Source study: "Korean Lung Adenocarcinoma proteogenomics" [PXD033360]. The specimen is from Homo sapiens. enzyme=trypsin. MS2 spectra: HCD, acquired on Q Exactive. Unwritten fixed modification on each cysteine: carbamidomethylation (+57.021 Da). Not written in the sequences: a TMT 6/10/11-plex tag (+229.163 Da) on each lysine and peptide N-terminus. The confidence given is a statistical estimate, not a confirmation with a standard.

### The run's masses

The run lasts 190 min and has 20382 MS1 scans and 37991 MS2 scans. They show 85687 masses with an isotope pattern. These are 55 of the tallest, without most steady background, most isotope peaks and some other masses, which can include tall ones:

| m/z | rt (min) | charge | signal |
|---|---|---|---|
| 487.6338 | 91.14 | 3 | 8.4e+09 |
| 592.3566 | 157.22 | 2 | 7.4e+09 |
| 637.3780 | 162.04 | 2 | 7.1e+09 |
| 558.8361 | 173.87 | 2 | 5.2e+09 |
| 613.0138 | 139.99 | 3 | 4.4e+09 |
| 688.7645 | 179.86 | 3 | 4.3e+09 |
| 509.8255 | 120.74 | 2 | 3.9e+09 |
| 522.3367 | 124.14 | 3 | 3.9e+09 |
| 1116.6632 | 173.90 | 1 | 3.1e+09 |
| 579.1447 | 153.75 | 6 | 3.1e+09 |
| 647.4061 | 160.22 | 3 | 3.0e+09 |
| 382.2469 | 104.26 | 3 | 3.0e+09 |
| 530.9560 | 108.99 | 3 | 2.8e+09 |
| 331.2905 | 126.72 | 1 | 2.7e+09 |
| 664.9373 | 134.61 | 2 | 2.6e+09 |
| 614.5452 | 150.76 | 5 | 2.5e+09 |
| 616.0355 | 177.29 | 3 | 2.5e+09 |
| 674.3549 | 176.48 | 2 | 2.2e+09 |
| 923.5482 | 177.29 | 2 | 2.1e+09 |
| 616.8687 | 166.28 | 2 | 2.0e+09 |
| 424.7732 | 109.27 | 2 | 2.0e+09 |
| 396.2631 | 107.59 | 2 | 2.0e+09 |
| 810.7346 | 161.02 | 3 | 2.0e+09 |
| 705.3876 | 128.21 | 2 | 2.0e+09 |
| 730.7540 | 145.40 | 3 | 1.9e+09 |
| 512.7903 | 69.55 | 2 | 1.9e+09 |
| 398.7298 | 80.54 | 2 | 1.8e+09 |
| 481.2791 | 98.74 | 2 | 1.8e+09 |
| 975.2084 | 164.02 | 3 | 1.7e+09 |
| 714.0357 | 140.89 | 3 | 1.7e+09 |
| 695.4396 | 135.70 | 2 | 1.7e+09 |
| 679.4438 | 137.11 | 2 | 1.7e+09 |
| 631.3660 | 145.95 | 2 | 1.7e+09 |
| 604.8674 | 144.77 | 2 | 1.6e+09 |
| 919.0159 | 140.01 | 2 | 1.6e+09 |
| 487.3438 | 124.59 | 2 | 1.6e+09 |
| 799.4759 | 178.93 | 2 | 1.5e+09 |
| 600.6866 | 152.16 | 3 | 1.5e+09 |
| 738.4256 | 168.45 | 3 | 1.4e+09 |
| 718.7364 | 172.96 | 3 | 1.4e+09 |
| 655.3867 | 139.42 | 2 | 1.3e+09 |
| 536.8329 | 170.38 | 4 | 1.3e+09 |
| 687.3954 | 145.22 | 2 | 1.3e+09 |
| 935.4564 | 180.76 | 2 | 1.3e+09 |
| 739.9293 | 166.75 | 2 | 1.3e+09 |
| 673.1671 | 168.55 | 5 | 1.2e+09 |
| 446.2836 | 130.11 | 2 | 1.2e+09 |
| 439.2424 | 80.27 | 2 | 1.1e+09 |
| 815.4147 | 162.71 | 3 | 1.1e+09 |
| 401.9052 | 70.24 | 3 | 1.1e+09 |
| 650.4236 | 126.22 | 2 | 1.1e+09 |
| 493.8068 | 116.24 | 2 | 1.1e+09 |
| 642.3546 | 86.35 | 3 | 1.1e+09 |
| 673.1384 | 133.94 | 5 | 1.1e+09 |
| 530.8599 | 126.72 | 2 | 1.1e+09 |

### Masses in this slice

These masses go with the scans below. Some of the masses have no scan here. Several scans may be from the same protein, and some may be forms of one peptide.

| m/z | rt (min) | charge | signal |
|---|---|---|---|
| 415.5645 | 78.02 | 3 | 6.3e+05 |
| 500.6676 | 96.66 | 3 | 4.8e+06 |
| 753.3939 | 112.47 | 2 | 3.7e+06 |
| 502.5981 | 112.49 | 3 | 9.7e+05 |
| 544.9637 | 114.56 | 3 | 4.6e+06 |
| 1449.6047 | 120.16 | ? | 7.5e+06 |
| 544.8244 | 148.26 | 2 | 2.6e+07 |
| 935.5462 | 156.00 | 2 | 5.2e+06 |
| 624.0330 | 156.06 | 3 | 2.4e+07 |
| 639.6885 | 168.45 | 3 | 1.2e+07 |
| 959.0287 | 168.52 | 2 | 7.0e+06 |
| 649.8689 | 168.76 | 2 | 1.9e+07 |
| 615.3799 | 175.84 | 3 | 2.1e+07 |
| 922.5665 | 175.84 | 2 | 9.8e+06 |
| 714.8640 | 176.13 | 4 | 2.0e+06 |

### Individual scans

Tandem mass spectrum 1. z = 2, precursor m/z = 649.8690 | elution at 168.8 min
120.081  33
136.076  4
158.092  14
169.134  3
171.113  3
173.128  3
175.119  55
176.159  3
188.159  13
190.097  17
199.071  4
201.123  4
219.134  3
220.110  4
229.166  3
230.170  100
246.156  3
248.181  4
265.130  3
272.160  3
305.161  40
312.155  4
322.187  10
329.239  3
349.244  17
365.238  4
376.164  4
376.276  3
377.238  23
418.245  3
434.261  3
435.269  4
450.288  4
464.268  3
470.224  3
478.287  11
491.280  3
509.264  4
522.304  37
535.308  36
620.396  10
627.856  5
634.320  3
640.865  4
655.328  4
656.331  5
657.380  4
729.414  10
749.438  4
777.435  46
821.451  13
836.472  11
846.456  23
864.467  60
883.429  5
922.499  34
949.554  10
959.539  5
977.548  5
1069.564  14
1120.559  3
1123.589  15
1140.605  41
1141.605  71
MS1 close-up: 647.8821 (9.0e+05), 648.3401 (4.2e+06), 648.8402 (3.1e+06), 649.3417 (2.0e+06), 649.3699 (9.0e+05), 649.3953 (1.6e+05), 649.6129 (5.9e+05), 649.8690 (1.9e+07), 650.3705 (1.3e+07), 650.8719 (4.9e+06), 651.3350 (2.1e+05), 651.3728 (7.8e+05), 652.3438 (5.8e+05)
Best hit: FTGLESIFR, 99%
From: Prostaglandin reductase 3 (PTGR3, Q8N4Q0)
Peak assignments: 120.081 (imm F), 158.092 (y1-NH3), 171.113 (int. GL), 173.128 (int. SI-CO), 175.119 (y1), 201.123 (int. SI), 230.170 (tag ion), 272.160 (int. TGL), 305.161 (y2-NH3), 322.187 (y2), 349.244 (a1), 377.238 (b1), 418.245 (y3-NH3), 435.269 (y3), 450.288 (a2), 478.287 (b2), 522.304 (y4), 535.308 (b3), 634.320 (y5-NH3), 640.865 (prec-H2O^2), 749.438 (a5), 777.435 (b5), 821.451 (y7), 836.472 (a6), 846.456 (b6-H2O), 864.467 (b6), 922.499 (y8), 949.554 (a7), 959.539 (b7-H2O), 977.548 (b7)

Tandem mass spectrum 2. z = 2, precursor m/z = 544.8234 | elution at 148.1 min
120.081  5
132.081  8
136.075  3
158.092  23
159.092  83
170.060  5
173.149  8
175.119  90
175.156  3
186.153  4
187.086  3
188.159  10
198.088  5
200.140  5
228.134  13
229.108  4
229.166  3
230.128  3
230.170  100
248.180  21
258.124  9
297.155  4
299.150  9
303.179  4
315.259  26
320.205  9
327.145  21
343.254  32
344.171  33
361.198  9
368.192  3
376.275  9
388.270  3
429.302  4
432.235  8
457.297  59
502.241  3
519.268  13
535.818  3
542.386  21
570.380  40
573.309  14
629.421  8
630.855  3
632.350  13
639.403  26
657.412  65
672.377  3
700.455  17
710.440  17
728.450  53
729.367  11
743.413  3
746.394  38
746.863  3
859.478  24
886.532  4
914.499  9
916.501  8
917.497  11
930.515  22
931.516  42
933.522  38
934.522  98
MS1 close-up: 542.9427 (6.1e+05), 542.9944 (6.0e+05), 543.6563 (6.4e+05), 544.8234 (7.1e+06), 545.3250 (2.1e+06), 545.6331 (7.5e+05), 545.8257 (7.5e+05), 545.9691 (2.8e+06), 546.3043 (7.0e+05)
Best hit: LNLSAWR, 99%
From: Eosinophil peroxidase (EPX, P11678)
Peak assignments: 158.092 (y1-NH3), 159.092 (imm W), 175.119 (y1), 200.140 (int. NL-CO), 228.134 (int. NL), 230.128 (int. AW-CO), 230.170 (tag ion), 258.124 (int. AW), 315.259 (a1), 343.254 (b1), 344.171 (y2-NH3), 361.198 (y2), 429.302 (a2), 432.235 (y3), 457.297 (b2), 502.241 (y4-NH3), 519.268 (y4), 535.818 (prec-H2O^2), 542.386 (a3), 570.380 (b3), 629.421 (a4), 632.350 (y5), 639.403 (b4-H2O), 657.412 (b4), 700.455 (a5), 710.440 (b5-H2O), 728.450 (b5), 729.367 (y6-NH3), 746.394 (y6)

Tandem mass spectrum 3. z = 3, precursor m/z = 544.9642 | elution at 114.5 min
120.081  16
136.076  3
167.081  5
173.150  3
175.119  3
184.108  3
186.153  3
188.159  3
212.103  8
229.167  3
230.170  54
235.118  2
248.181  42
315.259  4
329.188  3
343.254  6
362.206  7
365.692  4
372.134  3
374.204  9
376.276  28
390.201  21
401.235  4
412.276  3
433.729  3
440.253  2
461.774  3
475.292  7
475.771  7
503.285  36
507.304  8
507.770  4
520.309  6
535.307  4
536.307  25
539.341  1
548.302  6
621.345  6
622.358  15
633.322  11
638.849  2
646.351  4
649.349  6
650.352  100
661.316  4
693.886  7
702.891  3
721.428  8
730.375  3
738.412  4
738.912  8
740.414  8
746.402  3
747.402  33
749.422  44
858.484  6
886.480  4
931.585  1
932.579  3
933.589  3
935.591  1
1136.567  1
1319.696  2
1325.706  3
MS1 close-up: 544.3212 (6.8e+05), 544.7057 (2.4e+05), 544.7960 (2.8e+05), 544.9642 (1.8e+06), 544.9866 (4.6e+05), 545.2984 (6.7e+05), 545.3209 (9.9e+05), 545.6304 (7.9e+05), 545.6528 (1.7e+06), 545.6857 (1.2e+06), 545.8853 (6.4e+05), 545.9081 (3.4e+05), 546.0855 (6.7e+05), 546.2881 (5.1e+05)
Best hit: CLFVHPNCK, 99%
From: Zinc finger CCCH domain-containing protein 14 (ZC3H14, Q6PJT7)
Peak assignments: 120.081 (imm F), 184.108 (int. PN-CO), 212.103 (int. PN), 230.170 (tag ion), 235.118 (int. HP), 362.206 (a1), 365.692 (y4-NH3^2), 372.134 (int. PNC), 374.204 (y4^2), 376.276 (y1), 390.201 (b1), 475.292 (a2), 503.285 (b2), 536.307 (y2), 622.358 (a3), 633.322 (y3-NH3), 650.352 (b3), 721.428 (a4), 730.375 (y4-NH3), 747.402 (y4), 749.422 (b4), 858.484 (a5), 886.480 (b5)

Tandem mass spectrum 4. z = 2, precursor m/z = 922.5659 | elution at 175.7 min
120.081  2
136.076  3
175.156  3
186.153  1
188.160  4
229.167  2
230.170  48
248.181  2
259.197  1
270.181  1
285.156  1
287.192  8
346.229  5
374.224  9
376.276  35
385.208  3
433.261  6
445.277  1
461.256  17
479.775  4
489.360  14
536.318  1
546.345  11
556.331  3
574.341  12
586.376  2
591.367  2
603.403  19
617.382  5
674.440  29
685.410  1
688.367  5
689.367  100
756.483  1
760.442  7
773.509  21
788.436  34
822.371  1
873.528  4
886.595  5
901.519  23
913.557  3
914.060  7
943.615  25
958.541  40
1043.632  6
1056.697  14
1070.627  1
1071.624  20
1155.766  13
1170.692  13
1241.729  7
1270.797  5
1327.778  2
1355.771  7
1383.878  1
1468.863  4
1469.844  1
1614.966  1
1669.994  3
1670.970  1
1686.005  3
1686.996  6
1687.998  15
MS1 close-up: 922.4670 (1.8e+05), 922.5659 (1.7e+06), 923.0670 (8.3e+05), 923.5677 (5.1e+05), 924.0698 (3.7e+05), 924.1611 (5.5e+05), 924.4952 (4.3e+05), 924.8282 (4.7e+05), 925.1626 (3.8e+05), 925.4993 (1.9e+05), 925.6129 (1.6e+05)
Best hit: GSSIDVLGIVANLK, 99%
From: Beta/gamma crystallin domain-containing protein 1 (CRYBG1, Q9Y4K1)
Peak assignments: 230.170 (tag ion), 259.197 (a1), 270.181 (int. VLG), 285.156 (int. VAN), 287.192 (b1), 346.229 (a2), 374.224 (b2), 376.276 (y1), 385.208 (int. DVLG), 433.261 (a3), 461.256 (b3), 489.360 (y2), 546.345 (a4), 556.331 (b4-H2O), 574.341 (b4), 586.376 (y3-NH3), 603.403 (y3), 674.440 (y4), 689.367 (b5), 756.483 (y5-NH3), 760.442 (a6), 773.509 (y5), 788.436 (b6), 873.528 (a7), 886.595 (y6), 901.519 (b7), 913.557 (prec-H2O^2), 914.060 (prec-NH3^2), 943.615 (y7), 958.541 (b8), 1043.632 (a9), 1056.697 (y8), 1071.624 (b9), 1155.766 (y9), 1170.692 (b10), 1241.729 (b11), 1270.797 (y10), 1327.778 (a12), 1355.771 (b12), 1383.878 (y11), 1468.863 (b13)

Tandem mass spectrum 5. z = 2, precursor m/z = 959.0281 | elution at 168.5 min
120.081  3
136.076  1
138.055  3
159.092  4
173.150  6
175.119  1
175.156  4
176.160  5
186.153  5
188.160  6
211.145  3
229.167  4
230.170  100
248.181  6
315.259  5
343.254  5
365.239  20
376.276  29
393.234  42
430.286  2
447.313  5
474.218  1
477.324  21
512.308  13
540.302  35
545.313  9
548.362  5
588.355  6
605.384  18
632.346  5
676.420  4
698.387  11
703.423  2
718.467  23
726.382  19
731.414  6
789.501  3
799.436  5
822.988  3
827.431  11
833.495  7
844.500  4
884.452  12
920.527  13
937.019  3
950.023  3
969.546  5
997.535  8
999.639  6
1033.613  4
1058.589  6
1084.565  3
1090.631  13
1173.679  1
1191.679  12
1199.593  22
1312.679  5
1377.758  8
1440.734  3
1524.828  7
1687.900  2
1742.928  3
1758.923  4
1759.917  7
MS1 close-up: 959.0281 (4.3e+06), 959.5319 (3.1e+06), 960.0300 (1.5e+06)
Best hit: YFWTGLSDIQTK, 99%
From: Macrophage mannose receptor 1 (MRC1, P22897)
Peak assignments: 120.081 (imm F), 136.076 (imm Y), 159.092 (imm W), 230.170 (tag ion), 365.239 (a1), 376.276 (y1), 393.234 (b1), 477.324 (y2), 512.308 (a2), 540.302 (b2), 588.355 (y3-NH3), 605.384 (y3), 698.387 (a3), 718.467 (y4), 726.382 (b3), 799.436 (a4), 827.431 (b4), 833.495 (y5), 884.452 (b5), 920.527 (y6), 950.023 (prec-H2O^2), 969.546 (a6), 997.535 (b6), 1033.613 (y7), 1084.565 (b7), 1090.631 (y8), 1173.679 (y9-H2O), 1191.679 (y9), 1199.593 (b8), 1312.679 (b9), 1377.758 (y10), 1440.734 (b10), 1524.828 (y11)
Another precursor seems to contribute: ISDSVLVDIKDTEPLIQTAK, charge 3, m/z 958.23; its peaks: 430.286 (b2), 447.313 (y2), 545.313 (b3), 548.362 (y3), 632.346 (b4), 676.420 (y4), 731.414 (b5), 789.501 (y5), 844.500 (b6), 999.639 (y7), 1058.589 (b8)

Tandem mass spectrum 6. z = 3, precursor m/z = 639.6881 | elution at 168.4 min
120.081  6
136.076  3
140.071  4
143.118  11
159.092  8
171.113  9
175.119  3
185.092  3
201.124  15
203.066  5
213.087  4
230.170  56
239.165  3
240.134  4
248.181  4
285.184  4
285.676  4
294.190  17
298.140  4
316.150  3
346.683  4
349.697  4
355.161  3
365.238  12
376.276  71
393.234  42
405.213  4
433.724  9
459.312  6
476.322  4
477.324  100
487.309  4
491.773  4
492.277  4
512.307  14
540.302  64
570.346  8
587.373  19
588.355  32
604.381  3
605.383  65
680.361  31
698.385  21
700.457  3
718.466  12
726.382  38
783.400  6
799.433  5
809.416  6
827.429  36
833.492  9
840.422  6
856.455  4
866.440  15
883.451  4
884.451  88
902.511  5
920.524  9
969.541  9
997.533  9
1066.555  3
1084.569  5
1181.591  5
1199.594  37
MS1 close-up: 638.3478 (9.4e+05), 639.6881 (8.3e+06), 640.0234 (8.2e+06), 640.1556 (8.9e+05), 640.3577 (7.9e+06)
Same neutral mass as scan 5, in a different charge state and at about the same time. Shared peaks include scan 5's b7, b8, y1, y2, y3, y4, y5 and y6.
Best hit: YFWTGLSDIQTK, 99%
From: Macrophage mannose receptor 1 (MRC1, P22897)
Peak assignments: 120.081 (imm F), 136.076 (imm Y), 143.118 (int. GL-CO), 159.092 (imm W), 171.113 (int. GL), 201.124 (int. LS), 203.066 (int. SD), 230.170 (tag ion), 239.165 (y2^2), 294.190 (y3-H2O^2), 298.140 (int. LSD-H2O), 316.150 (int. LSD), 365.238 (a1), 376.276 (y1), 393.234 (b1), 459.312 (y2-H2O), 477.324 (y2), 512.307 (a2), 540.302 (b2), 587.373 (y3-H2O), 588.355 (y3-NH3), 605.383 (y3), 698.385 (a3), 700.457 (y4-H2O), 718.466 (y4), 726.382 (b3), 799.433 (a4), 809.416 (b4-H2O), 827.429 (b4), 833.492 (y5), 856.455 (a5), 866.440 (b5-H2O), 884.451 (b5), 902.511 (y6-H2O), 920.524 (y6), 969.541 (a6), 997.533 (b6), 1066.555 (b7-H2O), 1084.569 (b7), 1181.591 (b8-H2O), 1199.594 (b8)

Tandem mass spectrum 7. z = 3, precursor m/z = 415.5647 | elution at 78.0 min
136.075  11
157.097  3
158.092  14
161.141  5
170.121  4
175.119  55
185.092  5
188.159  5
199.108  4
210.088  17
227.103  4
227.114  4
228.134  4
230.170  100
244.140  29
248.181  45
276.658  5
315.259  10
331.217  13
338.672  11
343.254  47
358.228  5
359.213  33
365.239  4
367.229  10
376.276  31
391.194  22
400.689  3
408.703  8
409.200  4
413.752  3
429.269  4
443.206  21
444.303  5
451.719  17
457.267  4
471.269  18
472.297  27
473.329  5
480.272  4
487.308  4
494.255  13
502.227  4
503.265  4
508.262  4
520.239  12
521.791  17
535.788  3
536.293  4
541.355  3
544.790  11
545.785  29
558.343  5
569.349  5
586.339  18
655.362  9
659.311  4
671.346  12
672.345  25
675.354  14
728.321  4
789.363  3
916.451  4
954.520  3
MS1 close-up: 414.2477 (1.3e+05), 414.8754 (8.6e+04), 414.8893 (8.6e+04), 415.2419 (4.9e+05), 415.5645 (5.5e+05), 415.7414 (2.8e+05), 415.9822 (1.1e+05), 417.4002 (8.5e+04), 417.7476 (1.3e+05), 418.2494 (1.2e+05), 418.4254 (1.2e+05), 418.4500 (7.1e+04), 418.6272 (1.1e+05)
Best hit: LPERESER, 90%
From: Beta/gamma crystallin domain-containing protein 1 (CRYBG1, Q9Y4K1)
Peak assignments: 158.092 (y1-NH3), 175.119 (y1), 230.170 (tag ion), 315.259 (a1), 338.672 (y5^2), 343.254 (b1), 391.194 (y3), 443.206 (y7-NH3^2), 451.719 (y7^2), 471.269 (b6^2), 502.227 (y4-H2O), 520.239 (y4), 535.788 (b7^2), 536.293 (b7^2 iso1), 541.355 (a3), 569.349 (b3), 659.311 (y5-NH3), 728.321 (int. PERESE)

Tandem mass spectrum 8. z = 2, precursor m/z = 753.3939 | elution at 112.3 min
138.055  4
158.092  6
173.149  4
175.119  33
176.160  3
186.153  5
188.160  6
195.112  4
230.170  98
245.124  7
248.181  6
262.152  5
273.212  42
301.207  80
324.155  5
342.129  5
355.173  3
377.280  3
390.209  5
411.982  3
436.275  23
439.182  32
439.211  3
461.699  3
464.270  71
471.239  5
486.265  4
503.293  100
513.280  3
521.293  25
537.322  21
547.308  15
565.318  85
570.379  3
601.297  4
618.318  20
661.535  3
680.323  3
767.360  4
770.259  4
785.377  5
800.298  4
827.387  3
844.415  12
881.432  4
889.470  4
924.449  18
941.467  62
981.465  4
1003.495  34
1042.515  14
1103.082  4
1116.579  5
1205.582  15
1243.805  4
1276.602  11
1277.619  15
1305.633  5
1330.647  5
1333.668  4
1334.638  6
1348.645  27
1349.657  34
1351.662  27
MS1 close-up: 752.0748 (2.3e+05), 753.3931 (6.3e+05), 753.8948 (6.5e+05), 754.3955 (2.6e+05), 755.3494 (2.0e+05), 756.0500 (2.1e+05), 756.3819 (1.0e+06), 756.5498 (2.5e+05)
Best hit: AYTPPEDLQSR, 99%
From: Large ribosomal subunit protein mL50 (MRPL50, Q8N5N7)
Peak assignments: 158.092 (y1-NH3), 175.119 (y1), 195.112 (int. PP), 230.170 (tag ion), 245.124 (y2-NH3), 262.152 (y2), 273.212 (a1), 301.207 (b1), 324.155 (int. PPE), 342.129 (int. PED), 390.209 (y3), 436.275 (a2), 439.182 (int. PPED), 464.270 (b2), 471.239 (y8^2), 486.265 (y4-NH3), 503.293 (y4), 537.322 (a3), 547.308 (b3-H2O), 565.318 (b3), 601.297 (y5-NH3), 618.318 (y5), 680.323 (int. PPEDLQ), 827.387 (y7-NH3), 844.415 (y7), 924.449 (y8-NH3), 941.467 (y8), 1003.495 (b7), 1042.515 (y9), 1116.579 (b8), 1205.582 (y10)

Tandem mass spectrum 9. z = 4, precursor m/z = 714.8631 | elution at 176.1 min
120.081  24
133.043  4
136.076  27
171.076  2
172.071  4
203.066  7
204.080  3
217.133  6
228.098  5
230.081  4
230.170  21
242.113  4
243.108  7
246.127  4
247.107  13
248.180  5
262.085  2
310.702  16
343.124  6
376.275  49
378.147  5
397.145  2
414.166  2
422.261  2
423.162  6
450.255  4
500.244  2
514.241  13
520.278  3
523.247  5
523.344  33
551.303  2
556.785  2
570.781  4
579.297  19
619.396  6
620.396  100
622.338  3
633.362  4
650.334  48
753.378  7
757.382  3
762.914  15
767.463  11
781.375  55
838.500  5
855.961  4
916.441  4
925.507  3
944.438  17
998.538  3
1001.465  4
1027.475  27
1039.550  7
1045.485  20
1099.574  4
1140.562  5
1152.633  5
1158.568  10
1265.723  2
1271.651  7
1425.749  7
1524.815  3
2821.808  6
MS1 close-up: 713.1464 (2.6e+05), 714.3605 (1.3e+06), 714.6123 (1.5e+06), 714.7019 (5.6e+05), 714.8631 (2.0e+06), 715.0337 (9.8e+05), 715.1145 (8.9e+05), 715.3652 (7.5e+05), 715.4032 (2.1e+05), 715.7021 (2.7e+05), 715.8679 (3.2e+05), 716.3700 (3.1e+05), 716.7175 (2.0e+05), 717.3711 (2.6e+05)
Best hit: GYEAMYTLLGNANGATCAFPFK picked at isotope +2, 75%; or GYEAMYTLLGNAN(+0.98)GATCAFPFK picked at isotope +1, 20%
The 1 Da shift has two readings: isotope or deamidation.
From: Macrophage mannose receptor 1 (MRC1, P22897)
Peak assignments, taking the likeliest candidate: 120.081 (imm F), 133.043 (imm C(cam)), 136.076 (imm Y), 172.071 (int. GN), 230.170 (tag ion), 243.108 (int. GNA), 262.085 (int. TC), 310.702 (y3^2), 376.275 (y1), 422.261 (a2), 450.255 (b2), 523.344 (y2), 551.303 (a3), 579.297 (b3), 620.396 (y3), 622.338 (a4), 650.334 (b4), 753.378 (a5), 767.463 (y4), 781.375 (b5), 838.500 (y5), 916.441 (a6), 944.438 (b6), 998.538 (y6), 1027.475 (b7-H2O), 1045.485 (b7), 1099.574 (y7), 1140.562 (b8-H2O), 1158.568 (b8), 1271.651 (b9)

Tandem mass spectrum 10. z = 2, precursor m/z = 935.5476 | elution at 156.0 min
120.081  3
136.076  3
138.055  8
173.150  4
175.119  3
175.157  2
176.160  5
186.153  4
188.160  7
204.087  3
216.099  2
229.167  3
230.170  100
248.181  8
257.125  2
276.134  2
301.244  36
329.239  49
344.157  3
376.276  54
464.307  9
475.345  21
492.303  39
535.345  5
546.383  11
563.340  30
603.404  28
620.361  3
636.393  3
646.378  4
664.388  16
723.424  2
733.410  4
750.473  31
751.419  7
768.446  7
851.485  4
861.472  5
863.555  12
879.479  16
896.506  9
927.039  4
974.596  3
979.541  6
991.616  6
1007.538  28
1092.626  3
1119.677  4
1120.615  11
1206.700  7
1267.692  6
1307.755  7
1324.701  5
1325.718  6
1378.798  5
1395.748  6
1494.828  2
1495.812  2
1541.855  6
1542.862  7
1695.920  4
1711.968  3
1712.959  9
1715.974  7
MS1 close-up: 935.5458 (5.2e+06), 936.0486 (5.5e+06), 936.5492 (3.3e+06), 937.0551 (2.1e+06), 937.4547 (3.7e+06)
Best hit: VYATSQQIFGAVK, 99%
From: MICOS complex subunit MIC27 (APOOL, Q6UXV4)
Peak assignments: 120.081 (imm F), 136.076 (imm Y), 216.099 (int. SQ), 230.170 (tag ion), 257.125 (int. QQ), 276.134 (int. FGA), 301.244 (a1), 329.239 (b1), 344.157 (int. SQQ), 376.276 (y1), 464.307 (a2), 475.345 (y2), 492.303 (b2), 535.345 (a3), 546.383 (y3), 563.340 (b3), 603.404 (y4), 636.393 (a4), 646.378 (b4-H2O), 664.388 (b4), 723.424 (a5), 733.410 (b5-H2O), 750.473 (y5), 751.419 (b5), 851.485 (a6), 861.472 (b6-H2O), 863.555 (y6), 879.479 (b6), 927.039 (prec-NH3^2), 974.596 (y7-NH3), 979.541 (a7), 991.616 (y7), 1007.538 (b7), 1092.626 (a8), 1119.677 (y8), 1120.615 (b8), 1206.700 (y9), 1267.692 (b9), 1307.755 (y10), 1324.701 (b10), 1378.798 (y11), 1395.748 (b11), 1494.828 (b12), 1541.855 (y12), 1542.862 (y12 iso1)

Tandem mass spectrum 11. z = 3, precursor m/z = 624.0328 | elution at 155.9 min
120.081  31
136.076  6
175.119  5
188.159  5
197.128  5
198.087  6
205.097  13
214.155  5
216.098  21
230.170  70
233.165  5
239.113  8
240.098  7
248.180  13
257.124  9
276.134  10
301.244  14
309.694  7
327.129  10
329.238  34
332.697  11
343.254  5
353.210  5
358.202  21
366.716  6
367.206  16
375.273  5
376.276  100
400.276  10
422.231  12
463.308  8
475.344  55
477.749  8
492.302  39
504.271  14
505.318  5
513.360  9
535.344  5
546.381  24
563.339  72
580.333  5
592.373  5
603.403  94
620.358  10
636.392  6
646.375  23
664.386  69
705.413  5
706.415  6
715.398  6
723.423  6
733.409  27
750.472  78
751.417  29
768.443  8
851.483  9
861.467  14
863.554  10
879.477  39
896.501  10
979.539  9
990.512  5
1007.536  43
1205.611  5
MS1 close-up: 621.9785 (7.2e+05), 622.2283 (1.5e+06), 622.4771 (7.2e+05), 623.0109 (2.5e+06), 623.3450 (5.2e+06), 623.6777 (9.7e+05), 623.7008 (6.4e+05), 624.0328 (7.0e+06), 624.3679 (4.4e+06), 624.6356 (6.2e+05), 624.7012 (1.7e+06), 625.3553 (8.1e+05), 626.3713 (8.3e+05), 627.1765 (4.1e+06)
The same neutral mass as scan 10, in a different charge state and at about the same time. The peaks in common include that scan's b6, b7, y1, y2, y3, y4, y5 and y6.
Best hit: VYATSQQIFGAVK, 99%
From: MICOS complex subunit MIC27 (APOOL, Q6UXV4)
Peak assignments: 120.081 (imm F), 136.076 (imm Y), 198.087 (int. SQ-H2O), 205.097 (int. FG), 216.098 (int. SQ), 230.170 (tag ion), 257.124 (int. QQ), 276.134 (int. FGA), 301.244 (a1), 329.238 (b1), 376.276 (y1), 475.344 (y2), 492.302 (b2), 535.344 (a3), 546.381 (y3), 563.339 (b3), 603.403 (y4), 636.392 (a4), 646.375 (b4-H2O), 664.386 (b4), 723.423 (a5), 733.409 (b5-H2O), 750.472 (y5), 751.417 (b5), 851.483 (a6), 861.467 (b6-H2O), 863.554 (y6), 879.477 (b6), 979.539 (a7), 990.512 (b7-NH3), 1007.536 (b7)

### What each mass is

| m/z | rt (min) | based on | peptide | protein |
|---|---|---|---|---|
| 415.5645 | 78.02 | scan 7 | LPERESER | CRYBG1 |
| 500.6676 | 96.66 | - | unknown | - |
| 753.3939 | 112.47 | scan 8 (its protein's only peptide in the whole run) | AYTPPEDLQSR | MRPL50 (rests on one peptide) |
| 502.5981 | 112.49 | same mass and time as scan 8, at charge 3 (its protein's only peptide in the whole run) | AYTPPEDLQSR | MRPL50 (rests on one peptide) |
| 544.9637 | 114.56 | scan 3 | CLFVHPNCK | ZC3H14 |
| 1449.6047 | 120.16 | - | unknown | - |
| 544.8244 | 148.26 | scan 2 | LNLSAWR | EPX |
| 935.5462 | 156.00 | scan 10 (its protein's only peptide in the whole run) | VYATSQQIFGAVK | APOOL (rests on one peptide) |
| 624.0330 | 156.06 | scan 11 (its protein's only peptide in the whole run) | VYATSQQIFGAVK | APOOL (rests on one peptide) |
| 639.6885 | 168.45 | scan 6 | YFWTGLSDIQTK | MRC1 |
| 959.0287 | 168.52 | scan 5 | YFWTGLSDIQTK | MRC1 |
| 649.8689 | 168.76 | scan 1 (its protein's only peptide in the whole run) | FTGLESIFR | PTGR3 (rests on one peptide) |
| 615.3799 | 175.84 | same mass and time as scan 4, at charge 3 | GSSIDVLGIVANLK | CRYBG1 |
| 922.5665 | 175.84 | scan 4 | GSSIDVLGIVANLK | CRYBG1 |
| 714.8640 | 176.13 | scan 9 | GYEAMYTLLGNANGATCAFPFK picked at isotope +2 (uncertain) | MRC1 |

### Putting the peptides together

- Scans 4 and 7: 2 peptides of Beta/gamma crystallin domain-containing protein 1 (CRYBG1, Q9Y4K1). These scans cover residues 160-167 and 1741-1754 of its 2131 residues.
- Scans 5, 6 and 9: 2 peptides of Macrophage mannose receptor 1 (MRC1, P22897). These scans cover residues 152-173 and 562-573 of its 1456 residues.